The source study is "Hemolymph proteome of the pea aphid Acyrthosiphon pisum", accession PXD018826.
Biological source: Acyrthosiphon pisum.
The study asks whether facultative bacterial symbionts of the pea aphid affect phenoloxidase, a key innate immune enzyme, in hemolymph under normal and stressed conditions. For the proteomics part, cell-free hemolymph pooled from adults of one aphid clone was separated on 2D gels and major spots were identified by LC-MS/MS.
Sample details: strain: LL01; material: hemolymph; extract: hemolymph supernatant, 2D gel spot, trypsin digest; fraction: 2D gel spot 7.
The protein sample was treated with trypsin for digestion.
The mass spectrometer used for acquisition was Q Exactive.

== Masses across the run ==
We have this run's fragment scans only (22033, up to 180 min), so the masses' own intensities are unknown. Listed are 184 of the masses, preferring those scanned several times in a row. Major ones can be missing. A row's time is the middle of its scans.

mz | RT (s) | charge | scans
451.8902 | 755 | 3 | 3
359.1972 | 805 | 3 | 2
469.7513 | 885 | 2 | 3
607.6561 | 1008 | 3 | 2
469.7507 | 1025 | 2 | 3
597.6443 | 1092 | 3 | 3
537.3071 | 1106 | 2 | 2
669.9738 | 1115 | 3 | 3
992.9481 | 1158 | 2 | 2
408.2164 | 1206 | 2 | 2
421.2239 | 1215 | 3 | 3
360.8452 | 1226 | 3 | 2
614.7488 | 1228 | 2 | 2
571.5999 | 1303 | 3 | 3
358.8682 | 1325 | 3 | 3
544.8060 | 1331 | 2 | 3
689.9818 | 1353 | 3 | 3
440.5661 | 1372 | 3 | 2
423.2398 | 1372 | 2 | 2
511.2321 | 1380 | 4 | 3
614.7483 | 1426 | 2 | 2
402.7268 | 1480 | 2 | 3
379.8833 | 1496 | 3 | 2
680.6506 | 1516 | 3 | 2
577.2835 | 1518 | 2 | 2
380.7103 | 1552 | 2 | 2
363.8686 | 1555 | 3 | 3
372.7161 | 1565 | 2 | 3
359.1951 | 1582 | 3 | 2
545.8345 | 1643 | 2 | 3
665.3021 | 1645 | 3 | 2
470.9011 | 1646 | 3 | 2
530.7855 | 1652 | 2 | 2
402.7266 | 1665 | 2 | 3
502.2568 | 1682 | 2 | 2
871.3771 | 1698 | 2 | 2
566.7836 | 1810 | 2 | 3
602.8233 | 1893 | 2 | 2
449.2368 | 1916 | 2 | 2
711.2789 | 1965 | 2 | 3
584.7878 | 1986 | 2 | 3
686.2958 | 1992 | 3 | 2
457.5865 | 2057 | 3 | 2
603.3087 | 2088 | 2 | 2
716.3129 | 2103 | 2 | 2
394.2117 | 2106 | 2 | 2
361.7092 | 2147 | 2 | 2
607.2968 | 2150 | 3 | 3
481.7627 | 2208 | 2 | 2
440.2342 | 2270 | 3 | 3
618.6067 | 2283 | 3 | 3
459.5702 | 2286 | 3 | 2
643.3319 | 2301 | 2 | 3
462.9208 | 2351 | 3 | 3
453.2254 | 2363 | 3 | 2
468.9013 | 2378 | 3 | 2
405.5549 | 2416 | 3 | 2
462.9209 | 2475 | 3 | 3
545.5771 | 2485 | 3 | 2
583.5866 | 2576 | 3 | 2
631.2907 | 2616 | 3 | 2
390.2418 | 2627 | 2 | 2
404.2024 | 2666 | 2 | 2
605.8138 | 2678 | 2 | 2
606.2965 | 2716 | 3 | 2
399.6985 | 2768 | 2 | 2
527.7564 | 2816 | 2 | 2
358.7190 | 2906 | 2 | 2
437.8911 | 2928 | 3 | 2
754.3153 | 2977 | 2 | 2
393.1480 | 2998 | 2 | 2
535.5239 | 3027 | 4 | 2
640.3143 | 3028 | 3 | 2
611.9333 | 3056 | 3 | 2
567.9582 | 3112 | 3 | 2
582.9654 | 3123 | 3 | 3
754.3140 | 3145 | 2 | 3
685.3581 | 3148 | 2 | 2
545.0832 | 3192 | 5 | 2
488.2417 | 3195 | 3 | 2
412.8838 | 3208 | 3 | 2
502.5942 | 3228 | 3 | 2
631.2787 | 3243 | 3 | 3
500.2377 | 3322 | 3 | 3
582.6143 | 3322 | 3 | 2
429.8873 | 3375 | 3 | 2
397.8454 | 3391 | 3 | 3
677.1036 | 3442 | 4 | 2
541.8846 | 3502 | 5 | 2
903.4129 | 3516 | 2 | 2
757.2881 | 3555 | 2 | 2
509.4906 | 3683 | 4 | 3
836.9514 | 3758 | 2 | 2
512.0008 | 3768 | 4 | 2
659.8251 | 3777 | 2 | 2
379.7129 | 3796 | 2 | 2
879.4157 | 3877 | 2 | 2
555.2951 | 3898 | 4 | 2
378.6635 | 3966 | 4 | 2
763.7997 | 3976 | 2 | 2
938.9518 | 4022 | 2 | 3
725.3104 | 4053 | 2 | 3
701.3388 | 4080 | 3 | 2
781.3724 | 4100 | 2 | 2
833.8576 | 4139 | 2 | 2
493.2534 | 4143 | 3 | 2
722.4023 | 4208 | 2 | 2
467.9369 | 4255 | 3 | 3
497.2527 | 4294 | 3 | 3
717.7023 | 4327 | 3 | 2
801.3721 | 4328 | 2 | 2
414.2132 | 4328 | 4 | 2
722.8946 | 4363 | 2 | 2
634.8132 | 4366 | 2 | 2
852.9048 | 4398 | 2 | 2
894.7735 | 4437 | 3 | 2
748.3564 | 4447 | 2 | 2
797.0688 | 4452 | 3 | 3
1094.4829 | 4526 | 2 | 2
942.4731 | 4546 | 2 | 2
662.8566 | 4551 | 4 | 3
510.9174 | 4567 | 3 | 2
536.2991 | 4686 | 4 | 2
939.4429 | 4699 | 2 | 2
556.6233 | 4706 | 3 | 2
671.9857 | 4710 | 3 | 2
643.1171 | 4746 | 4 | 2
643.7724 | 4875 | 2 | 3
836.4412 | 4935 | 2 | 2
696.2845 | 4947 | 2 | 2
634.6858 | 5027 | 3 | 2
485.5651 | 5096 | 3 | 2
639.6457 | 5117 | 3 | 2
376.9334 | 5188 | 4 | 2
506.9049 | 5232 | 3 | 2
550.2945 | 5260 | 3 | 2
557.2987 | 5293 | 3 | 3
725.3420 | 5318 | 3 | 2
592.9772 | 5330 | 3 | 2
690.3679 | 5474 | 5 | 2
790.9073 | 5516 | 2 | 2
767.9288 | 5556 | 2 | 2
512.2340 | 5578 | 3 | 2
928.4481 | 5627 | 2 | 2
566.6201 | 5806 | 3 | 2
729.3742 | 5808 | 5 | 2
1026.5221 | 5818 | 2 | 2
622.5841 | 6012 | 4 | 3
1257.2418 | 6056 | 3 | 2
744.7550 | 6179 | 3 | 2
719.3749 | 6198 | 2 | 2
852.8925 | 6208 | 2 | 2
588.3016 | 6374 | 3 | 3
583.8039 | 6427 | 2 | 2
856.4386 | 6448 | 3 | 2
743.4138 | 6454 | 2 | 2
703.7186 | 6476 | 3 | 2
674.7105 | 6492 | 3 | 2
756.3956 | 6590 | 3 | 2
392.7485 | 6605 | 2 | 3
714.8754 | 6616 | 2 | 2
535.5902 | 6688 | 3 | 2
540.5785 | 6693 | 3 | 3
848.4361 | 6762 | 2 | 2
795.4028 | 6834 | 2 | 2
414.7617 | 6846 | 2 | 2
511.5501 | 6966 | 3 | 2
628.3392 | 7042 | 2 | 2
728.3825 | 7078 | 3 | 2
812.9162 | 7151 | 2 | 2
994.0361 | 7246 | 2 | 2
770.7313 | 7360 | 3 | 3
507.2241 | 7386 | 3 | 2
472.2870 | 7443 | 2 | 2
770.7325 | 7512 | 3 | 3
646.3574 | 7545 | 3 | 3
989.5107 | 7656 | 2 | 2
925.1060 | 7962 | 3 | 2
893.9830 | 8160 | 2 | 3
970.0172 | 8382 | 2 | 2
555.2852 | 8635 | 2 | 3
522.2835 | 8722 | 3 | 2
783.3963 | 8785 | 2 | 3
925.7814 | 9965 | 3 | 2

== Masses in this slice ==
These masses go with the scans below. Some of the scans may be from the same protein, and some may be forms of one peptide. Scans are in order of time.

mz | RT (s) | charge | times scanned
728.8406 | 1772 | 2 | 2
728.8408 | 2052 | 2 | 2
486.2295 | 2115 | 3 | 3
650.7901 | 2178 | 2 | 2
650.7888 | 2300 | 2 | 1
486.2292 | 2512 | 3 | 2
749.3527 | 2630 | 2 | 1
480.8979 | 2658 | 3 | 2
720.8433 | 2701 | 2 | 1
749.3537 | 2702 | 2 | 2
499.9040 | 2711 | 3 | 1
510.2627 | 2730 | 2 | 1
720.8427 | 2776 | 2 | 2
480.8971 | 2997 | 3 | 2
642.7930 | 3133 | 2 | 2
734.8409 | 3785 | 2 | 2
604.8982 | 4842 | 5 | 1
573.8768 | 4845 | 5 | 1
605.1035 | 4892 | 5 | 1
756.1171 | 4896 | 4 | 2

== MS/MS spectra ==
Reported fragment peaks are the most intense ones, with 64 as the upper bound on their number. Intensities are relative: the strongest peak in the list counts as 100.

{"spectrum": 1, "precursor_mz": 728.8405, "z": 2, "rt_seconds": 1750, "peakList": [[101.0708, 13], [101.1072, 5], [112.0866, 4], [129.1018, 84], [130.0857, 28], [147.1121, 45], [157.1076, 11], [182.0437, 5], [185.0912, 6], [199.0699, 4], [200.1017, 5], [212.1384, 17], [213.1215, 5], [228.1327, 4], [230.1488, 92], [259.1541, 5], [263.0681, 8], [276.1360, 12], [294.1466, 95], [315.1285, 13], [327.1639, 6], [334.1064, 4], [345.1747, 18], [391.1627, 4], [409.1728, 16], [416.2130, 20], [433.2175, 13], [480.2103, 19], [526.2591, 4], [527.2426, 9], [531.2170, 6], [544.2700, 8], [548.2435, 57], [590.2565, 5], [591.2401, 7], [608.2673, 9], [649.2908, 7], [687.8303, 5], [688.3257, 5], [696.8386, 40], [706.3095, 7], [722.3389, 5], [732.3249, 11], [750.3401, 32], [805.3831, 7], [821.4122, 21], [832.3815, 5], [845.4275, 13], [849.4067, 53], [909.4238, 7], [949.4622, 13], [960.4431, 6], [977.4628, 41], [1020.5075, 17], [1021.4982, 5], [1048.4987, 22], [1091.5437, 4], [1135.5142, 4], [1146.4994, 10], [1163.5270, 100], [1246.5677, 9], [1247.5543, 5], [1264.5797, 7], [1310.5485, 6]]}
First choice: RFEDTTVQADM(+15.99)K
Assignment confidence: 0.99
Source protein: Heat shock 70 kDa protein cognate 4 (A0A8R2A6W2)
Assignments:
101.0708 → Imm-Q
101.1072 → Imm-K
112.0866 → Imm-R-NH3
129.1018 → y1-H2O
130.0857 → y1-NH3
147.1121 → y1
200.1017 → int(QA)
228.1327 → int(VQ)
230.1488 → y2-CH4SO
263.0681 → int(DM(+15.99))
276.1360 → y2-H2O
294.1466 → y2
315.1285 → int(QAD)
334.1064 → int(ADM(+15.99))
345.1747 → y3-CH4SO
391.1627 → y3-H2O
409.1728 → y3
416.2130 → y4-CH4SO
433.2175 → b3
480.2103 → y4
531.2170 → b4-NH3
544.2700 → y5-CH4SO
548.2435 → b4
590.2565 → y5-H2O
591.2401 → y5-NH3
608.2673 → y5
649.2908 → b5
696.8386 → precursor-CH4SO^2
722.3389 → a6
732.3249 → b6-H2O
750.3401 → b6
821.4122 → a7
832.3815 → b7-NH3
845.4275 → y8-CH4SO
849.4067 → b7
909.4238 → y8
949.4622 → a8
960.4431 → b8-NH3
977.4628 → b8
1020.5075 → a9
1048.4987 → b9
1146.4994 → b10-NH3
1163.5270 → b10
1246.5677 → b11-CH4SO

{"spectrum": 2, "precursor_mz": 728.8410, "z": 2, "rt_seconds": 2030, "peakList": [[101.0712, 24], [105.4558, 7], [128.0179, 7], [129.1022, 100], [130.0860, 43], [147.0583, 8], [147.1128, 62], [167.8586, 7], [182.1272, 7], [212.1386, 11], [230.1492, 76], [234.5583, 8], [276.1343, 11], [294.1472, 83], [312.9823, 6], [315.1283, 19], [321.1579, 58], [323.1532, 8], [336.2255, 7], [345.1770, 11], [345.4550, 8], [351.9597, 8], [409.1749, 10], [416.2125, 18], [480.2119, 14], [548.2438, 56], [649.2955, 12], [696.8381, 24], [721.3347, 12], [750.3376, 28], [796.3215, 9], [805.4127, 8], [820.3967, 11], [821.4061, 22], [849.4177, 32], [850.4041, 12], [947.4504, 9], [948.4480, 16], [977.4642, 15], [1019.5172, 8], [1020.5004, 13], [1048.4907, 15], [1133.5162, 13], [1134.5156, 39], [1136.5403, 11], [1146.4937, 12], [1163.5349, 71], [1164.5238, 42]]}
The same precursor as scan 1, but 5 min later. Shared peaks include that scan's b7, b8, b9, b10, y1, y2, y3 and y4.
First choice: RFEDTTVQADM(+15.99)K
Assignment confidence: 0.99
Source protein: Heat shock 70 kDa protein cognate 4 (A0A8R2A6W2)
Assignments:
101.0712 → Imm-Q
129.1022 → y1-H2O
130.0860 → y1-NH3
147.1128 → y1
230.1492 → y2-CH4SO
294.1472 → y2
315.1283 → int(QAD)
345.1770 → y3-CH4SO
409.1749 → y3
416.2125 → y4-CH4SO
480.2119 → y4
548.2438 → b4
649.2955 → b5
696.8381 → precursor-CH4SO^2
750.3376 → b6
849.4177 → b7
977.4642 → b8
1048.4907 → b9
1146.4937 → b10-NH3
1163.5349 → b10

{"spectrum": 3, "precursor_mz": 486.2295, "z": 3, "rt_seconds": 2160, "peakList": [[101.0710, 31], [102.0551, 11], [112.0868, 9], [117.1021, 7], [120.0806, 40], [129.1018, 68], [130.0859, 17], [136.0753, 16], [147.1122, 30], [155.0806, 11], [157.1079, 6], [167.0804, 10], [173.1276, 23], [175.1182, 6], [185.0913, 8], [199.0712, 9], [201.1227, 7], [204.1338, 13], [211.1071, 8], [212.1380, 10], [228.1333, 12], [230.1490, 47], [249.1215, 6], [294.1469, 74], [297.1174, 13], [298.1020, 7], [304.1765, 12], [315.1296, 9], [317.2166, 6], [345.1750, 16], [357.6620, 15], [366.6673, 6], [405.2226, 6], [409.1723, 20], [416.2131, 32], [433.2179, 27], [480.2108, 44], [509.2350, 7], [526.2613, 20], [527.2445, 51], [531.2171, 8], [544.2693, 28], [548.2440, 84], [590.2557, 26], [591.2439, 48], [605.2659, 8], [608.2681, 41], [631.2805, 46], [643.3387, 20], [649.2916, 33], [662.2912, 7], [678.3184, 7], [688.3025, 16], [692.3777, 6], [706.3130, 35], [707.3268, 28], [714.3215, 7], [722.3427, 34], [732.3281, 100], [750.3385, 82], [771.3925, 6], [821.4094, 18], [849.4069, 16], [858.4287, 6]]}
Same neutral mass as scan 1, in a different charge state, but 7 min later. Shared peaks include that scan's b5, b6, b7, y1, y2, y3, y4 and y5.
First choice: RFEDTTVQADM(+15.99)K
Assignment confidence: 0.99
Source protein: Heat shock 70 kDa protein cognate 4 (A0A8R2A6W2)
Assignments:
101.0710 → Imm-Q
102.0551 → Imm-E
112.0868 → Imm-R-NH3
120.0806 → Imm-F
129.1018 → y1-H2O
130.0859 → y1-NH3
147.1122 → y1
173.1276 → int(TV-CO)
201.1227 → int(TV)
228.1333 → int(VQ)
230.1490 → y2-CH4SO
294.1469 → y2
304.1765 → b2
315.1296 → int(QAD)
345.1750 → y3-CH4SO
366.6673 → b6-H2O^2
405.2226 → a3
409.1723 → y3
416.2131 → y4-CH4SO
433.2179 → b3
480.2108 → y4
531.2171 → b4-NH3
544.2693 → y5-CH4SO
548.2440 → b4
590.2557 → y5-H2O
591.2439 → y5-NH3
608.2681 → y5
631.2805 → b5-H2O
643.3387 → y6-CH4SO
649.2916 → b5
722.3427 → a6
732.3281 → b6-H2O
750.3385 → b6
821.4094 → a7
849.4069 → b7

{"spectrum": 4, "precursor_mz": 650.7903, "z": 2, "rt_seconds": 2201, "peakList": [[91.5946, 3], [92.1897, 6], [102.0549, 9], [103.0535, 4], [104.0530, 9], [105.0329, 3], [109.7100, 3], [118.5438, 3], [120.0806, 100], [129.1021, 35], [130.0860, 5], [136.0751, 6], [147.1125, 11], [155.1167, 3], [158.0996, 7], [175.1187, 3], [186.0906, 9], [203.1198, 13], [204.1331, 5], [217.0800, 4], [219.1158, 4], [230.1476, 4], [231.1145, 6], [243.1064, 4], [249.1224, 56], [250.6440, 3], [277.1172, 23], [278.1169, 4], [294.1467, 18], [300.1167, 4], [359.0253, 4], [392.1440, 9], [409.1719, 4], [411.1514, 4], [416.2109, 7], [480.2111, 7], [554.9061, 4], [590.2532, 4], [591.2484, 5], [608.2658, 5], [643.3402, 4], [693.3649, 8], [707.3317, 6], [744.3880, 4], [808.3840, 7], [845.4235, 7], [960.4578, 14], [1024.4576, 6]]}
Against scan 1, the neutral mass is about 156.10 Da lighter. Shared peaks include that scan's y1, y2, y3, y4 and y5. Shifted by that mass: that scan's b3 to 277.1172 (b2 here), b4 to 392.1440 (b3 here).
First choice: FEDTTVQADM(+15.99)K
Assignment confidence: 0.99
Source protein: Heat shock 70 kDa protein cognate 4 (A0A8R2A6W2)
Assignments:
102.0549 → Imm-E
104.0530 → Imm-M
120.0806 → Imm-F
129.1021 → y1-H2O
130.0860 → y1-NH3
147.1125 → y1
217.0800 → int(DT)
230.1476 → y2-CH4SO
249.1224 → a2
277.1172 → b2
294.1467 → y2
392.1440 → b3
409.1719 → y3
416.2109 → y4-CH4SO
480.2111 → y4
590.2532 → y5-H2O
608.2658 → y5
643.3402 → y6-CH4SO
707.3317 → y6
744.3880 → y7-CH4SO
808.3840 → y7
960.4578 → y9-CH4SO
1024.4576 → y9

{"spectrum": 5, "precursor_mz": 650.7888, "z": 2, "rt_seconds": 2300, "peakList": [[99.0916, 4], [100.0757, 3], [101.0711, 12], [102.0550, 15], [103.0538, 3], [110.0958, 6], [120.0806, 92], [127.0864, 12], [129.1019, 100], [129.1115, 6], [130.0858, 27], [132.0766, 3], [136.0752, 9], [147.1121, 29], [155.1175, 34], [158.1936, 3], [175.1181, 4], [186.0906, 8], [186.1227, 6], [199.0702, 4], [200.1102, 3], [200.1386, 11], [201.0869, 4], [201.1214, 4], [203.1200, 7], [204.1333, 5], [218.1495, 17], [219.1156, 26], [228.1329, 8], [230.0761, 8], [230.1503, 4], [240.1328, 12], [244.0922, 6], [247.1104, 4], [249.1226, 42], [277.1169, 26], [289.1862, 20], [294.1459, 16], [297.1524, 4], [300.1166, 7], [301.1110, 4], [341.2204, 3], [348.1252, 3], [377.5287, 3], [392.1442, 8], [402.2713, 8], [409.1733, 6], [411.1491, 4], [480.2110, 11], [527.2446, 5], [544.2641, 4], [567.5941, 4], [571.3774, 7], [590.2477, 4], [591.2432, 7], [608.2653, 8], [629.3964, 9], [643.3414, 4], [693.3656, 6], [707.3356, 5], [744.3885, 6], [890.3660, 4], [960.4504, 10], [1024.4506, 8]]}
The same precursor as scan 4, but 2 min later. Shared peaks include that scan's b3, y1, y2, y3, y4, y5, y6 and y9.
First choice: FEDTTVQADM(+15.99)K
Assignment confidence: 0.99
Source protein: Heat shock 70 kDa protein cognate 4 (A0A8R2A6W2)
Assignments:
101.0711 → Imm-Q
102.0550 → Imm-E
120.0806 → Imm-F
129.1019 → y1-H2O
130.0858 → y1-NH3
147.1121 → y1
230.1503 → y2-CH4SO
249.1226 → a2
277.1169 → b2
294.1459 → y2
392.1442 → b3
409.1733 → y3
480.2110 → y4
590.2477 → y5-H2O
591.2432 → y5-NH3
608.2653 → y5
643.3414 → y6-CH4SO
707.3356 → y6
744.3885 → y7-CH4SO
1024.4506 → y9

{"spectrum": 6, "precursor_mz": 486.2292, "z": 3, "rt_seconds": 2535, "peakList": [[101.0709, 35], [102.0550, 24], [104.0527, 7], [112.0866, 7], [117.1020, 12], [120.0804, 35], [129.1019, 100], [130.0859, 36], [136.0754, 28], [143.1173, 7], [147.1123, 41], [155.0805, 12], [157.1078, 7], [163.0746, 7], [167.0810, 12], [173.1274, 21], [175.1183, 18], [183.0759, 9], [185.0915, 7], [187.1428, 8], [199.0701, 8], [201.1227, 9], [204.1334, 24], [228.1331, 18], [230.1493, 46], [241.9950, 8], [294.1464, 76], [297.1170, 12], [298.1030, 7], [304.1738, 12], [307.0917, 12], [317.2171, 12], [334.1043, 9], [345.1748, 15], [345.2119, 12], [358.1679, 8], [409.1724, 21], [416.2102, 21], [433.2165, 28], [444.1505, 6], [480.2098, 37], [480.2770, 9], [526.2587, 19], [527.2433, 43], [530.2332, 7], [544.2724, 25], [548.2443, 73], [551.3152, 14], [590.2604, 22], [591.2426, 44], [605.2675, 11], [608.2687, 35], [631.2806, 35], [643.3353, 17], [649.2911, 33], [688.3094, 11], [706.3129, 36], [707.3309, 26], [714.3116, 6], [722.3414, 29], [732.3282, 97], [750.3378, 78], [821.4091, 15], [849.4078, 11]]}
The same neutral mass as scan 1, at another charge, but 13 min later. Recurring here: scan 1's b5, b6, b7, y1, y2, y3, y4 and y5.
First choice: RFEDTTVQADM(+15.99)K
Assignment confidence: 0.99
Source protein: Heat shock 70 kDa protein cognate 4 (A0A8R2A6W2)
Assignments:
101.0709 → Imm-Q
102.0550 → Imm-E
104.0527 → Imm-M
112.0866 → Imm-R-NH3
120.0804 → Imm-F
129.1019 → y1-H2O
130.0859 → y1-NH3
147.1123 → y1
173.1274 → int(TV-CO)
201.1227 → int(TV)
228.1331 → int(VQ)
230.1493 → y2-CH4SO
294.1464 → y2
304.1738 → b2
334.1043 → int(ADM(+15.99))
345.1748 → y3-CH4SO
409.1724 → y3
416.2102 → y4-CH4SO
433.2165 → b3
480.2098 → y4
530.2332 → b4-H2O
544.2724 → y5-CH4SO
548.2443 → b4
590.2604 → y5-H2O
591.2426 → y5-NH3
608.2687 → y5
631.2806 → b5-H2O
643.3353 → y6-CH4SO
649.2911 → b5
707.3309 → y6
722.3414 → a6
732.3282 → b6-H2O
750.3378 → b6
821.4091 → a7
849.4078 → b7

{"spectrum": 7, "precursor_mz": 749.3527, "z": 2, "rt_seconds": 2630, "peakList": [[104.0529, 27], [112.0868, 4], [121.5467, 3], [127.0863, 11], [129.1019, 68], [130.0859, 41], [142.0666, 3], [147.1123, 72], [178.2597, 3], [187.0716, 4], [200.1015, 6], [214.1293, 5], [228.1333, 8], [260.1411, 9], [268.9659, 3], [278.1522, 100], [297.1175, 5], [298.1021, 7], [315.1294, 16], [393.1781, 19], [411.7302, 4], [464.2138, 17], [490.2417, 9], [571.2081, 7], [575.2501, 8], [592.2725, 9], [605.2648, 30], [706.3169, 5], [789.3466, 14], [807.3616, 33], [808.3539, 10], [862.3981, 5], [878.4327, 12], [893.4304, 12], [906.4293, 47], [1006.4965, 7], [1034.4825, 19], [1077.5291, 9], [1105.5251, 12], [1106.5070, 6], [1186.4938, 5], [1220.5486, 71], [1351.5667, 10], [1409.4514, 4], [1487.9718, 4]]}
First choice: (+57.02)-RFEDTTVQADMK
Assignment confidence: 0.85
Source protein: Heat shock 70 kDa protein cognate 4 (A0A8R2A6W2)
Assignments:
104.0529 → Imm-M
112.0868 → Imm-R-NH3
129.1019 → y1-H2O
130.0859 → y1-NH3
147.1123 → y1
187.0716 → int(AD)
200.1015 → int(QA)
214.1293 → b1
228.1333 → int(VQ)
260.1411 → y2-H2O
278.1522 → y2
315.1294 → int(QAD)
393.1781 → y3
464.2138 → y4
490.2417 → b3
575.2501 → y5-NH3
592.2725 → y5
605.2648 → b4
706.3169 → b5
789.3466 → b6-H2O
807.3616 → b6
878.4327 → a7
893.4304 → y8
906.4293 → b7
1006.4965 → a8
1034.4825 → b8
1077.5291 → a9
1105.5251 → b9
1220.5486 → b10

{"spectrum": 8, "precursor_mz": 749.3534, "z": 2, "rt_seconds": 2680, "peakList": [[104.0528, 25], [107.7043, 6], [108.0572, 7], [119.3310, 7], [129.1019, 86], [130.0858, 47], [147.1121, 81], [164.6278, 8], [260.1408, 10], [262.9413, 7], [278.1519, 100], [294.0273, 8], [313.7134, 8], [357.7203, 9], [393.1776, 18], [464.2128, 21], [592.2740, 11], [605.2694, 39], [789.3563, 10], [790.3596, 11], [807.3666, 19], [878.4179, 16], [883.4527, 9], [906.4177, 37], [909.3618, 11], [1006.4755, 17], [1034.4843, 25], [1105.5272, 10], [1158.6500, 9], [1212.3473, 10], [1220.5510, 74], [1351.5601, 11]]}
The same precursor as scan 7. Recurring here: scan 7's b8, b9, b10, y1, y2, y3, y4 and y5.
First choice: (+57.02)-RFEDTTVQADMK
Assignment confidence: 0.70
Source protein: Heat shock 70 kDa protein cognate 4 (A0A8R2A6W2), if the peptide is right
Assignments:
104.0528 → Imm-M
129.1019 → y1-H2O
130.0858 → y1-NH3
147.1121 → y1
260.1408 → y2-H2O
278.1519 → y2
393.1776 → y3
464.2128 → y4
592.2740 → y5
605.2694 → b4
789.3563 → b6-H2O
807.3666 → b6
906.4177 → b7
1034.4843 → b8
1105.5272 → b9
1220.5510 → b10

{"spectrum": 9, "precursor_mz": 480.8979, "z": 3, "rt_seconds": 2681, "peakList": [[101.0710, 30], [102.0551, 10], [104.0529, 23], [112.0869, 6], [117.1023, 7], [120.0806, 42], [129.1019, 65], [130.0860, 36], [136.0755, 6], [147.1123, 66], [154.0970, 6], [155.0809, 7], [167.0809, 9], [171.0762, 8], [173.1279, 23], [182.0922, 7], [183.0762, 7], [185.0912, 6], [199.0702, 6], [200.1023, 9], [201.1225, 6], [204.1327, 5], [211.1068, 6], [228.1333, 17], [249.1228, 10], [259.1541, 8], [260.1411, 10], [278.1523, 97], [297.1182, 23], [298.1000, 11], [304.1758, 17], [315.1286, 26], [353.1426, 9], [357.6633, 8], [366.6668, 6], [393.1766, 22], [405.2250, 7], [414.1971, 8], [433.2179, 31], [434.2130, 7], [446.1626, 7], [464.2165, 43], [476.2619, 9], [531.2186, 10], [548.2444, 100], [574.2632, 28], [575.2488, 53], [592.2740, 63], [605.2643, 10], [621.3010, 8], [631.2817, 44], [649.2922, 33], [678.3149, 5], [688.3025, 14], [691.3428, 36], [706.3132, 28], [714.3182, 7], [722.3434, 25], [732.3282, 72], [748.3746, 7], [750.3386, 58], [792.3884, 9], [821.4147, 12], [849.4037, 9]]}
Relative to scan 6, this peptide measures about 15.99 Da lighter. The peaks in common include that scan's b2, b3, b4, b5, b6, b7 and y1. Moved by the same mass: scan 6's y2 to 278.1523, y3 to 393.1766, y4 to 464.2165, y5 to 592.2740, y6 to 691.3428.
First choice: RFEDTTVQADMK
Assignment confidence: 0.99
Source protein: Heat shock 70 kDa protein cognate 4 (A0A8R2A6W2)
Assignments:
101.0710 → Imm-Q
102.0551 → Imm-E
104.0529 → Imm-M
112.0869 → Imm-R-NH3
120.0806 → Imm-F
129.1019 → y1-H2O
130.0860 → y1-NH3
147.1123 → y1
173.1279 → int(TV-CO)
200.1023 → int(QA)
201.1225 → int(TV)
228.1333 → int(VQ)
260.1411 → y2-H2O
278.1523 → y2
304.1758 → b2
315.1286 → int(QAD)
366.6668 → b6-H2O^2
393.1766 → y3
405.2250 → a3
414.1971 → int(VQAD)
433.2179 → b3
464.2165 → y4
531.2186 → b4-NH3
548.2444 → b4
574.2632 → y5-H2O
575.2488 → y5-NH3
592.2740 → y5
621.3010 → a5
631.2817 → b5-H2O
649.2922 → b5
691.3428 → y6
722.3434 → a6
732.3282 → b6-H2O
750.3386 → b6
792.3884 → y7
821.4147 → a7
849.4037 → b7

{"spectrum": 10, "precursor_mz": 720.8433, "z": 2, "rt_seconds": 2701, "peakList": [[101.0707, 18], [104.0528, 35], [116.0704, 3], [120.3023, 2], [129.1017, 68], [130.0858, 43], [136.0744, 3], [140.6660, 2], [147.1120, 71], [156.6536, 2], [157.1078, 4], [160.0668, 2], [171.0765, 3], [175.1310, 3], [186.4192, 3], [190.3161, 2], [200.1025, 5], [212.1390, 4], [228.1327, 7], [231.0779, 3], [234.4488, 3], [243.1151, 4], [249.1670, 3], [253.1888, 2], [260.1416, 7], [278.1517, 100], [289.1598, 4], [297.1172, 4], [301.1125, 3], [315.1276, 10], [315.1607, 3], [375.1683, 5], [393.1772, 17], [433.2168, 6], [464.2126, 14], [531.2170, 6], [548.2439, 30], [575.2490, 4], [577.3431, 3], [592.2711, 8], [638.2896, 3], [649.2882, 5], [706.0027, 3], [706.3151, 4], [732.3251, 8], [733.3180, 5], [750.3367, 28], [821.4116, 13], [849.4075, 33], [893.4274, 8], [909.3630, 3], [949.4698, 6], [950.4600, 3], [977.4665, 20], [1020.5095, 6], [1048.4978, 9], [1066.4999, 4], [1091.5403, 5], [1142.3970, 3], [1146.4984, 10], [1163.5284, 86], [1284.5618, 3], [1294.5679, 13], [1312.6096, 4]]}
Same neutral mass as scan 9, in a different charge state and at about the same time. Shared peaks include that scan's b5, b6, b7, y1, y2, y3, y4 and y5.
First choice: RFEDTTVQADMK
Assignment confidence: 0.99
Source protein: Heat shock 70 kDa protein cognate 4 (A0A8R2A6W2)
Assignments:
101.0707 → Imm-Q
104.0528 → Imm-M
129.1017 → y1-H2O
130.0858 → y1-NH3
147.1120 → y1
200.1025 → int(QA)
228.1327 → int(VQ)
260.1416 → y2-H2O
278.1517 → y2
315.1276 → int(QAD)
375.1683 → y3-H2O
393.1772 → y3
433.2168 → b3
464.2126 → y4
531.2170 → b4-NH3
548.2439 → b4
575.2490 → y5-NH3
592.2711 → y5
649.2882 → b5
732.3251 → b6-H2O
733.3180 → b6-NH3
750.3367 → b6
821.4116 → a7
849.4075 → b7
893.4274 → y8
949.4698 → a8
977.4665 → b8
1020.5095 → a9
1048.4978 → b9
1146.4984 → b10-NH3
1163.5284 → b10
1284.5618 → y11
1294.5679 → b11

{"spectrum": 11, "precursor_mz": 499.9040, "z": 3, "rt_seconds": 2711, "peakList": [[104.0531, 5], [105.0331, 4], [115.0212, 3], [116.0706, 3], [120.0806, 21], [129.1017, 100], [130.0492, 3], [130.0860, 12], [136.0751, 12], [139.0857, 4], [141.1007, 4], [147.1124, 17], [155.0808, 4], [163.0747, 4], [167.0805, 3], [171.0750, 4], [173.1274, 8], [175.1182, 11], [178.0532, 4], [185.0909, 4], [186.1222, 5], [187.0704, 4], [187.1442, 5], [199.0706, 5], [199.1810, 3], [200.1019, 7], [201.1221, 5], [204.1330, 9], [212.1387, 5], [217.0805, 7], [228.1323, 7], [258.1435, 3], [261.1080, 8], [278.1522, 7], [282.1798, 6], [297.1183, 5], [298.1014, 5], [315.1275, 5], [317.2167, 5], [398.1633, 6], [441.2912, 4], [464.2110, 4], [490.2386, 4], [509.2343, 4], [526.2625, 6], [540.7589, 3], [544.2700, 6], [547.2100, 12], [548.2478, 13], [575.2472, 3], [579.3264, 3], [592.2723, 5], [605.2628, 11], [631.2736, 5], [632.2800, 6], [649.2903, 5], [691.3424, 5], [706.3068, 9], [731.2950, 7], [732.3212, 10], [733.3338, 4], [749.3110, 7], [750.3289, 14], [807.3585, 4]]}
The same neutral mass as scan 7, at another charge. Recurring here: scan 7's b3, b4, b5, b6, y1, y2, y4 and y5.
First choice: (+57.02)-RFEDTTVQADMK
Assignment confidence: 0.70
Source protein: Heat shock 70 kDa protein cognate 4 (A0A8R2A6W2), if the peptide is right
Assignments:
104.0531 → Imm-M
120.0806 → Imm-F
129.1017 → y1-H2O
130.0860 → y1-NH3
147.1124 → y1
278.1522 → y2
315.1275 → int(QAD)
464.2110 → y4
490.2386 → b3
509.2343 → b8-NH3^2
575.2472 → y5-NH3
592.2723 → y5
605.2628 → b4
691.3424 → y6
706.3068 → b5
807.3585 → b6

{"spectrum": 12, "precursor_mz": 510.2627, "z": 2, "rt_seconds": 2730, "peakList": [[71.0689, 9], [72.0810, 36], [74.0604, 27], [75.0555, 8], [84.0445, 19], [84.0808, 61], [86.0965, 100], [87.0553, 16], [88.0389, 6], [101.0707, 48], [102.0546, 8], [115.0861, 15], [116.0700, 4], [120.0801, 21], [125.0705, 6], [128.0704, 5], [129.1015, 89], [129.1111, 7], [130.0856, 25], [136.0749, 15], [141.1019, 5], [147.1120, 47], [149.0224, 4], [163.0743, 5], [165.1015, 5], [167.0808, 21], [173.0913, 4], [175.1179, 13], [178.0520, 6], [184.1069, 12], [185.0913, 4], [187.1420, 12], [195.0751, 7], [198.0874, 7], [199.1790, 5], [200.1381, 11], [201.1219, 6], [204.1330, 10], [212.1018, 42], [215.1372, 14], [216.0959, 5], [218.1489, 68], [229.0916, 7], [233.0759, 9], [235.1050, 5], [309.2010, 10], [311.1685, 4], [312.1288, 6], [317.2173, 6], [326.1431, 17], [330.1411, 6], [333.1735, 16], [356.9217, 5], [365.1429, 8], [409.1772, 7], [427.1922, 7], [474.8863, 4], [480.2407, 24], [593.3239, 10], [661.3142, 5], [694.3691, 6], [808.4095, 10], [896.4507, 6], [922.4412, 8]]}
First choice: PNNTIFDAK
Assignment confidence: 0.99
Source protein: Heat shock 70 kDa protein cognate 4 (A0A8R2A6W2)
Assignments:
74.0604 → Imm-T
84.0808 → Imm-K-NH3
86.0965 → Imm-L/I
87.0553 → Imm-N
88.0389 → Imm-D
120.0801 → Imm-F
129.1015 → y1-H2O
130.0856 → y1-NH3
147.1120 → y1
184.1069 → a2
187.1420 → int(TI-CO)
195.0751 → b2-NH3
198.0874 → int(NT-H2O)
200.1381 → y2-H2O
201.1219 → y2-NH3
212.1018 → b2
215.1372 → int(TI)
216.0959 → int(NT)
218.1489 → y2
229.0916 → int(NN)
326.1431 → b3
333.1735 → y3
409.1772 → b4-H2O
427.1922 → b4
480.2407 → y4
593.3239 → y5
694.3691 → y6
808.4095 → y7
922.4412 → y8

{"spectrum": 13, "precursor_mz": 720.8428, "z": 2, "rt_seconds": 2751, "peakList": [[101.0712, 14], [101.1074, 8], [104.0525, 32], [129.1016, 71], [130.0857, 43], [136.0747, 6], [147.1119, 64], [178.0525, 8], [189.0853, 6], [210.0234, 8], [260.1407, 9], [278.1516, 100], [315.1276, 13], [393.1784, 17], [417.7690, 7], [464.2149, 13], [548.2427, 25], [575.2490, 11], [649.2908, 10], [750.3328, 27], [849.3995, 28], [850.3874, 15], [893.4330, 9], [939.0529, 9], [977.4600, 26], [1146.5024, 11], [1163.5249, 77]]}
Same neutral mass as scan 9, at another charge. Recurring here: that scan's b4, b5, b6, b7, y1, y2, y3 and y4.
First choice: RFEDTTVQADMK
Assignment confidence: 0.99
Source protein: Heat shock 70 kDa protein cognate 4 (A0A8R2A6W2)
Assignments:
101.0712 → Imm-Q
101.1074 → Imm-K
104.0525 → Imm-M
129.1016 → y1-H2O
130.0857 → y1-NH3
147.1119 → y1
260.1407 → y2-H2O
278.1516 → y2
315.1276 → int(QAD)
393.1784 → y3
464.2149 → y4
548.2427 → b4
575.2490 → y5-NH3
649.2908 → b5
750.3328 → b6
849.3995 → b7
893.4330 → y8
977.4600 → b8
1146.5024 → b10-NH3
1163.5249 → b10

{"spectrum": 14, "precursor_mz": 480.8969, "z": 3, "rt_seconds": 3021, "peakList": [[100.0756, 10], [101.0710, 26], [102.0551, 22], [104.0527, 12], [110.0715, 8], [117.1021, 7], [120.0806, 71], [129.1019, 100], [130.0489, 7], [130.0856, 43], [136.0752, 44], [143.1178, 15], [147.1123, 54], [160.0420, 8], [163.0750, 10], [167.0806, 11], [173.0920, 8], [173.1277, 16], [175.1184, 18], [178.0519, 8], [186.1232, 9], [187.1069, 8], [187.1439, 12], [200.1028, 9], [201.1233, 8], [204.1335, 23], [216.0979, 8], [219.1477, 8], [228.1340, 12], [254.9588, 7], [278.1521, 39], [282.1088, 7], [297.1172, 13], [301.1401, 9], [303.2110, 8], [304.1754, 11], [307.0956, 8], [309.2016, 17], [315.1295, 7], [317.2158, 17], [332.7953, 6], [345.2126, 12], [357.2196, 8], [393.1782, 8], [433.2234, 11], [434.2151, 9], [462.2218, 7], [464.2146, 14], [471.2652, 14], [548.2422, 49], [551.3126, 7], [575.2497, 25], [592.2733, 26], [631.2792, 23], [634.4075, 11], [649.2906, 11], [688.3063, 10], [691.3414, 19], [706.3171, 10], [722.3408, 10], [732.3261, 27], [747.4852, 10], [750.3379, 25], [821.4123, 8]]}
The same neutral mass as scan 13, in a different charge state, but 4 min later. The peaks in common include scan 13's b4, b5, b6, y1, y2, y3 and y4.
First choice: RFEDTTVQADMK
Assignment confidence: 0.99
Source protein: Heat shock 70 kDa protein cognate 4 (A0A8R2A6W2)
Assignments:
101.0710 → Imm-Q
102.0551 → Imm-E
104.0527 → Imm-M
120.0806 → Imm-F
129.1019 → y1-H2O
130.0856 → y1-NH3
147.1123 → y1
173.1277 → int(TV-CO)
200.1028 → int(QA)
201.1233 → int(TV)
228.1340 → int(VQ)
278.1521 → y2
304.1754 → b2
315.1295 → int(QAD)
393.1782 → y3
464.2146 → y4
548.2422 → b4
575.2497 → y5-NH3
592.2733 → y5
631.2792 → b5-H2O
649.2906 → b5
691.3414 → y6
722.3408 → a6
732.3261 → b6-H2O
750.3379 → b6

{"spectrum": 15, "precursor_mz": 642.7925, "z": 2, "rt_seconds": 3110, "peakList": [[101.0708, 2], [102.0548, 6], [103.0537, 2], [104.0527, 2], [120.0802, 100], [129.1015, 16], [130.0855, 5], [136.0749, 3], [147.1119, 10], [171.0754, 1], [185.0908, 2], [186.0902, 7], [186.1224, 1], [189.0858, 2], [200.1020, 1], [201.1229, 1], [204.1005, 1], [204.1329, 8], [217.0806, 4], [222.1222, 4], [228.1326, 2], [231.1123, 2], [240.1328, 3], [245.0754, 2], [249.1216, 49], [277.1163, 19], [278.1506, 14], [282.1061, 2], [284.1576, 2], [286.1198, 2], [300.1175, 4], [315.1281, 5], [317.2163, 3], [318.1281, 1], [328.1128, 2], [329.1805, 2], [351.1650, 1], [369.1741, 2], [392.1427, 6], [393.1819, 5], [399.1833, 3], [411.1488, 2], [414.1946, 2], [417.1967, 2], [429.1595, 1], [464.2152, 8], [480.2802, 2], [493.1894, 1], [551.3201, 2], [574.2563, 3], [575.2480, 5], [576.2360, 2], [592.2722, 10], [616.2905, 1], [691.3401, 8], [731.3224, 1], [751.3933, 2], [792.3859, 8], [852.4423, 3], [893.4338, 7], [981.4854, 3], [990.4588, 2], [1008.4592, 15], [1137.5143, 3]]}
Against scan 5, this peptide measures about 15.99 Da lighter. Recurring here: that scan's b2, b3 and y1. Moved by the same mass: that scan's y2 to 278.1506, y3 to 393.1819, y4 to 464.2152, y5 to 592.2722, y6 to 691.3401.
First choice: FEDTTVQADMK
Assignment confidence: 0.99
Source protein: Heat shock 70 kDa protein cognate 4 (A0A8R2A6W2)
Assignments:
101.0708 → Imm-Q
102.0548 → Imm-E
104.0527 → Imm-M
120.0802 → Imm-F
129.1015 → y1-H2O
130.0855 → y1-NH3
147.1119 → y1
189.0858 → int(DT-CO)
200.1020 → int(QA)
201.1229 → int(TV)
217.0806 → int(DT)
228.1326 → int(VQ)
245.0754 → int(ED)
249.1216 → a2
277.1163 → b2
278.1506 → y2
300.1175 → int(DTT-H2O)
315.1281 → int(QAD)
318.1281 → int(DTT)
329.1805 → int(TVQ)
392.1427 → b3
393.1819 → y3
414.1946 → int(VQAD)
417.1967 → int(DTTV)
464.2152 → y4
493.1894 → b4
574.2563 → y5-H2O
575.2480 → y5-NH3
592.2722 → y5
691.3401 → y6
792.3859 → y7
893.4338 → y8
990.4588 → y9-H2O
1008.4592 → y9

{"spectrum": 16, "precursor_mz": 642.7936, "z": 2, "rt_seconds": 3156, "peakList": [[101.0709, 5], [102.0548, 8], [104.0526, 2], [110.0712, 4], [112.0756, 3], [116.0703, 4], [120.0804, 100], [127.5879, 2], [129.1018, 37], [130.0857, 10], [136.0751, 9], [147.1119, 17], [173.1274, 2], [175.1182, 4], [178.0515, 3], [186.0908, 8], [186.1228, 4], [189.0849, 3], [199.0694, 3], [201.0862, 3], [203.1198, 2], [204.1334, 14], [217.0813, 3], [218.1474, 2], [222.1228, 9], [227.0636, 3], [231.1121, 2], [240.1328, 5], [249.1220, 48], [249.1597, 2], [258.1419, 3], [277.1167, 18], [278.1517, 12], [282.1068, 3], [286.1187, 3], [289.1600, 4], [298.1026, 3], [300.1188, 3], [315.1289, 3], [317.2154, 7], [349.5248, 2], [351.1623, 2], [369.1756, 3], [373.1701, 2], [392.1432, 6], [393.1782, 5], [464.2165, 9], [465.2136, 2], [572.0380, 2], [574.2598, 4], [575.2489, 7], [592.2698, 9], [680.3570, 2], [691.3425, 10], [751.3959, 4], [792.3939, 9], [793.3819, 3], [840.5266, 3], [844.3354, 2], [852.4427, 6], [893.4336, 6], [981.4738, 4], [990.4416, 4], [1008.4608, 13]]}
Same precursor as scan 15. The peaks in common include scan 15's y2, y3, y4, y5, y6, y7, y8 and y9.
First choice: FEDTTVQADMK
Assignment confidence: 0.99
Source protein: Heat shock 70 kDa protein cognate 4 (A0A8R2A6W2)
Assignments:
101.0709 → Imm-Q
102.0548 → Imm-E
104.0526 → Imm-M
120.0804 → Imm-F
129.1018 → y1-H2O
130.0857 → y1-NH3
147.1119 → y1
189.0849 → int(DT-CO)
199.0694 → int(DT-H2O)
217.0813 → int(DT)
249.1220 → a2
277.1167 → b2
278.1517 → y2
315.1289 → int(QAD)
392.1432 → b3
393.1782 → y3
464.2165 → y4
574.2598 → y5-H2O
575.2489 → y5-NH3
592.2698 → y5
691.3425 → y6
792.3939 → y7
893.4336 → y8
990.4416 → y9-H2O
1008.4608 → y9

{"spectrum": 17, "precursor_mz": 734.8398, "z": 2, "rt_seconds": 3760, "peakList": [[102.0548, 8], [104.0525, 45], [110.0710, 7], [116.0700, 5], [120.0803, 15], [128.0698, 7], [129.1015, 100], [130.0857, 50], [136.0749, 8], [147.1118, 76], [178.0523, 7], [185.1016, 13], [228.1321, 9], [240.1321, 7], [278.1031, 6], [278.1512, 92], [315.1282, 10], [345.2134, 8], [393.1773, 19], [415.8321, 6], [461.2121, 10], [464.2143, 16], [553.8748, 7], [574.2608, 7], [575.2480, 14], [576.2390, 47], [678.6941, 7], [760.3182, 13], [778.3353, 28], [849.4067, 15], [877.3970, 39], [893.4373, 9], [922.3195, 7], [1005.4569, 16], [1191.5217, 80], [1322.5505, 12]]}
Compared with scan 10, the neutral mass is about 27.99 Da heavier. The peaks in common include that scan's y1, y2, y3, y4 and y8. Shifted by that mass: scan 10's b3 to 461.2121, b4 to 576.2390, b6 to 778.3353, b7 to 877.3970, b8 to 1005.4569.
First choice: (+27.99)-RFEDTTVQADMK
Assignment confidence: 0.85
Source protein: Heat shock 70 kDa protein cognate 4 (A0A8R2A6W2)
Assignments:
102.0548 → Imm-E
104.0525 → Imm-M
120.0803 → Imm-F
129.1015 → y1-H2O
130.0857 → y1-NH3
147.1118 → y1
185.1016 → b1
228.1321 → int(VQ)
278.1512 → y2
315.1282 → int(QAD)
393.1773 → y3
461.2121 → b3
464.2143 → y4
574.2608 → y5-H2O
575.2480 → y5-NH3
576.2390 → b4
760.3182 → b6-H2O
778.3353 → b6
849.4067 → a7
877.3970 → b7
893.4373 → y8
1005.4569 → b8
1191.5217 → b10
1322.5505 → b11

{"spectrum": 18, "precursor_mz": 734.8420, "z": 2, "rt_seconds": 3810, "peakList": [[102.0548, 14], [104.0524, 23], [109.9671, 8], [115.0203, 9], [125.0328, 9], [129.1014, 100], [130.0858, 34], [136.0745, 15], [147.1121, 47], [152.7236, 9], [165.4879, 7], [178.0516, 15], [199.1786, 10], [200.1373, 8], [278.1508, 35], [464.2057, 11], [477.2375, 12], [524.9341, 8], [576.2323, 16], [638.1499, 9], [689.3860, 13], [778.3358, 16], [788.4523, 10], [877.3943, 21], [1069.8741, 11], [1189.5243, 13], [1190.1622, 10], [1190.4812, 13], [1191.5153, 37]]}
First choice: (+27.99)-RFEDTTVQADMK
Assignment confidence: 0.35
Source protein: Heat shock 70 kDa protein cognate 4 (A0A8R2A6W2), if the peptide is right
Assignments:
102.0548 → Imm-E
104.0524 → Imm-M
129.1014 → y1-H2O
130.0858 → y1-NH3
147.1121 → y1
278.1508 → y2
464.2057 → y4
576.2323 → b4
778.3358 → b6
877.3943 → b7
1191.5153 → b10

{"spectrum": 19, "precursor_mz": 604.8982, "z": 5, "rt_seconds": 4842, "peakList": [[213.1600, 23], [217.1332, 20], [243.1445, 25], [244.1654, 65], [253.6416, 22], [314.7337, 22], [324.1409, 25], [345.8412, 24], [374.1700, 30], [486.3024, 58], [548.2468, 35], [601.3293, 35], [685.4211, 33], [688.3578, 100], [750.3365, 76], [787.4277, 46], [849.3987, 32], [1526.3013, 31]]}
Relative to scan 2, this peptide measures about 1563.79 Da heavier. Shared peaks include scan 2's b4, b6 and b7.
First choice: RFEDTTVQADM(+15.99)KHWPFEVVSDGGKPK
Assignment confidence: 0.80
Source protein: Heat shock 70 kDa protein cognate 4 (A0A8R2A6W2), if the peptide is right
Assignments:
243.1445 → int(GGK)
244.1654 → y2
374.1700 → int(PFE)
486.3024 → y5
548.2468 → b4
601.3293 → y6
688.3578 → y7
750.3365 → b6
787.4277 → y8
849.3987 → b7

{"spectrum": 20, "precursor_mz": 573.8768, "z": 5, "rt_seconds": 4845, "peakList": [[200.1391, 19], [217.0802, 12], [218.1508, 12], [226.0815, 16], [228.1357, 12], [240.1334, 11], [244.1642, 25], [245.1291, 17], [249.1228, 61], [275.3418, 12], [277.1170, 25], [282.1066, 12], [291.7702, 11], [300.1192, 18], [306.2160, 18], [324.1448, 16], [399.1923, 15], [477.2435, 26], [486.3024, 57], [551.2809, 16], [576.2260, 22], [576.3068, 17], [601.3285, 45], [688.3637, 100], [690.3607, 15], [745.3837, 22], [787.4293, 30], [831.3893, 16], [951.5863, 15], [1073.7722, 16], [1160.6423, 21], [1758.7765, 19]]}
First choice: FEDTTVQADM(+15.99)KHWPFEVVSDGGKPK with an M+1 precursor
Assignment confidence: 0.75
Source protein: Heat shock 70 kDa protein cognate 4 (A0A8R2A6W2), if the peptide is right
Assignments:
200.1391 → int(VQ-CO)
217.0802 → int(DT)
228.1357 → int(VQ)
244.1642 → y2
245.1291 → int(PF)
249.1228 → a2
277.1170 → b2
324.1448 → int(HW)
486.3024 → y5
576.2260 → b5-H2O
601.3285 → y6
688.3637 → y7
787.4293 → y8

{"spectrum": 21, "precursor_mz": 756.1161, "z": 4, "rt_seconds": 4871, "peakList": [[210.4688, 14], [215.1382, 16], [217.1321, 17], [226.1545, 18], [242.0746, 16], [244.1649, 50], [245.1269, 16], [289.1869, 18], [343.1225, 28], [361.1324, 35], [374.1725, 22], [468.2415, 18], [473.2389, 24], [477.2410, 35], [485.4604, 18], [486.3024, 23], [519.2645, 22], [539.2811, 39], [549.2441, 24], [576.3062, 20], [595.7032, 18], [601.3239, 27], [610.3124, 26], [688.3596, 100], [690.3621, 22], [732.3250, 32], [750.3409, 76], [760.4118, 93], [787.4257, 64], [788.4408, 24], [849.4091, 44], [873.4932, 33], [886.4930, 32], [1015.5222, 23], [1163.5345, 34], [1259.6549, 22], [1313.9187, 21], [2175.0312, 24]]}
First choice: RFEDTTVQADM(+15.99)KHWPFEVVSDGGKPK with an M+1 precursor
Assignment confidence: 0.80
Source protein: Heat shock 70 kDa protein cognate 4 (A0A8R2A6W2), if the peptide is right
Assignments:
217.1321 → int(PF-CO)
226.1545 → y2-H2O
244.1649 → y2
245.1269 → int(PF)
374.1725 → int(PFE)
473.2389 → int(PFEV)
486.3024 → y5
601.3239 → y6
688.3596 → y7
732.3250 → b6-H2O
750.3409 → b6
787.4257 → y8
849.4091 → b7
886.4930 → y9
1015.5222 → y10
1163.5345 → b10
1259.6549 → y12

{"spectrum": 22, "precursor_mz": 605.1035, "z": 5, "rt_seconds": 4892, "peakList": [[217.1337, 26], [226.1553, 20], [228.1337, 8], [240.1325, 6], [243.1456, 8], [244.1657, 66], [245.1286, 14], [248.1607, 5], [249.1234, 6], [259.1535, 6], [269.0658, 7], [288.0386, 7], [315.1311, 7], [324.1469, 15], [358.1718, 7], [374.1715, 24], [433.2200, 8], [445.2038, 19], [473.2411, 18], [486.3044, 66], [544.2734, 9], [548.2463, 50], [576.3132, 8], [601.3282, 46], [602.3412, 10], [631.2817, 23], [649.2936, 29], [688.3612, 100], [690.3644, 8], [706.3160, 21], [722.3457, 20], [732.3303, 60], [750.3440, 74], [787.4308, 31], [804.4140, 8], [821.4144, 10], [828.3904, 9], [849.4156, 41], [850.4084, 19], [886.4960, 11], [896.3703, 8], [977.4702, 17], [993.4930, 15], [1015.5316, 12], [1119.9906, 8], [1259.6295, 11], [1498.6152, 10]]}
First choice: RFEDTTVQADM(+15.99)KHWPFEVVSDGGKPK with an M+1 precursor
Assignment confidence: 0.80
Source protein: Heat shock 70 kDa protein cognate 4 (A0A8R2A6W2), if the peptide is right
Assignments:
217.1337 → int(PF-CO)
226.1553 → y2-H2O
228.1337 → int(VQ)
243.1456 → int(GGK)
244.1657 → y2
245.1286 → int(PF)
315.1311 → int(QAD)
324.1469 → int(HW)
358.1718 → int(DGGK)
374.1715 → int(PFE)
433.2200 → b3
473.2411 → int(PFEV)
486.3044 → y5
548.2463 → b4
601.3282 → y6
631.2817 → b5-H2O
649.2936 → b5
688.3612 → y7
722.3457 → a6
732.3303 → b6-H2O
750.3440 → b6
787.4308 → y8
821.4144 → a7
849.4156 → b7
886.4960 → y9
977.4702 → b8
1015.5316 → y10

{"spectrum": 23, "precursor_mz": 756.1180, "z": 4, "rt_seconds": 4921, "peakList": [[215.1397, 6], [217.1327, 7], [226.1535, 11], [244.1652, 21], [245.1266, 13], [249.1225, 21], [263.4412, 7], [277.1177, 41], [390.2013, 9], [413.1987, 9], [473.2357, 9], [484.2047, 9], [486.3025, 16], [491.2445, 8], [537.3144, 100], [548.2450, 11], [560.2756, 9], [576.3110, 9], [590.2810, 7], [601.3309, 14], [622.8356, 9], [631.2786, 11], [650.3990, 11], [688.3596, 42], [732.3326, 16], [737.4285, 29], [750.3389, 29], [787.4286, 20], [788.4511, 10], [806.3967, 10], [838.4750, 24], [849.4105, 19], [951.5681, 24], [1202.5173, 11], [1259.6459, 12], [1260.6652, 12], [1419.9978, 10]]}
First choice: RFEDTTVQADM(+15.99)KHWPFEVVSDGGKPK with an M+1 precursor
Assignment confidence: 0.75
Alternatives: RFEDTTVQ(+0.98)ADM(+15.99)KHWPFEVVSDGGKPK (confidence 0.10)
Deamidation and a 13C precursor both add about 1 Da.
Source protein: Heat shock 70 kDa protein cognate 4 (A0A8R2A6W2)
Assignments for the first candidate:
226.1535 → y2-H2O
244.1652 → y2
413.1987 → int(M(+15.99)KH)
473.2357 → int(PFEV)
486.3025 → y5
548.2450 → b4
601.3309 → y6
631.2786 → b5-H2O
688.3596 → y7
732.3326 → b6-H2O
750.3389 → b6
787.4286 → y8
849.4105 → b7

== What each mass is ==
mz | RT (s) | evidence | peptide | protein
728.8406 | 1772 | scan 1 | RFEDTTVQADM(+15.99)K | Heat shock 70 kDa protein cognate 4 (A0A8R2A6W2)
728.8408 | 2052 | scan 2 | RFEDTTVQADM(+15.99)K | Heat shock 70 kDa protein cognate 4 (A0A8R2A6W2)
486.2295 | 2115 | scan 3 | RFEDTTVQADM(+15.99)K | Heat shock 70 kDa protein cognate 4 (A0A8R2A6W2)
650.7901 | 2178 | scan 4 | FEDTTVQADM(+15.99)K | Heat shock 70 kDa protein cognate 4 (A0A8R2A6W2)
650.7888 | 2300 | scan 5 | FEDTTVQADM(+15.99)K | Heat shock 70 kDa protein cognate 4 (A0A8R2A6W2)
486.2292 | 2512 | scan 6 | RFEDTTVQADM(+15.99)K | Heat shock 70 kDa protein cognate 4 (A0A8R2A6W2)
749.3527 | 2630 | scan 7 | (+57.02)-RFEDTTVQADMK | Heat shock 70 kDa protein cognate 4 (A0A8R2A6W2)
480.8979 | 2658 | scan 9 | RFEDTTVQADMK | Heat shock 70 kDa protein cognate 4 (A0A8R2A6W2)
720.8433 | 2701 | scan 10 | RFEDTTVQADMK | Heat shock 70 kDa protein cognate 4 (A0A8R2A6W2)
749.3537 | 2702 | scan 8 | (+57.02)-RFEDTTVQADMK (uncertain) | Heat shock 70 kDa protein cognate 4 (A0A8R2A6W2), if the peptide is right
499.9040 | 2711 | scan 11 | (+57.02)-RFEDTTVQADMK (uncertain) | Heat shock 70 kDa protein cognate 4 (A0A8R2A6W2), if the peptide is right
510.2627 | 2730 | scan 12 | PNNTIFDAK | Heat shock 70 kDa protein cognate 4 (A0A8R2A6W2)
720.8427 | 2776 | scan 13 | RFEDTTVQADMK | Heat shock 70 kDa protein cognate 4 (A0A8R2A6W2)
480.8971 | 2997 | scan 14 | RFEDTTVQADMK | Heat shock 70 kDa protein cognate 4 (A0A8R2A6W2)
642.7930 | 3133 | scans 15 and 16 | FEDTTVQADMK | Heat shock 70 kDa protein cognate 4 (A0A8R2A6W2)
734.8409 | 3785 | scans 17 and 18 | (+27.99)-RFEDTTVQADMK | Heat shock 70 kDa protein cognate 4 (A0A8R2A6W2)
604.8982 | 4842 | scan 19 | RFEDTTVQADM(+15.99)KHWPFEVVSDGGKPK (uncertain) | Heat shock 70 kDa protein cognate 4 (A0A8R2A6W2), if the peptide is right
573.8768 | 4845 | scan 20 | FEDTTVQADM(+15.99)KHWPFEVVSDGGKPK with an M+1 precursor (uncertain) | Heat shock 70 kDa protein cognate 4 (A0A8R2A6W2), if the peptide is right
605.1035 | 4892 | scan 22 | RFEDTTVQADM(+15.99)KHWPFEVVSDGGKPK with an M+1 precursor (uncertain) | Heat shock 70 kDa protein cognate 4 (A0A8R2A6W2), if the peptide is right
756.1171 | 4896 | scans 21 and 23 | RFEDTTVQADM(+15.99)KHWPFEVVSDGGKPK with an M+1 precursor (uncertain) | Heat shock 70 kDa protein cognate 4 (A0A8R2A6W2), if the peptide is right

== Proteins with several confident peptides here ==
- Scans 1, 2, 3, 4, 5, 6, 7, 9, 10, 12, 13, 14, 15, 16, 17 and 23: 4 peptides of Heat shock 70 kDa protein cognate 4 (A0A8R2A6W2). These scans cover residues 64-72 and 78-103 of its 654 residues. Scans 8, 11, 18, 19, 20, 21 and 22 may belong here too.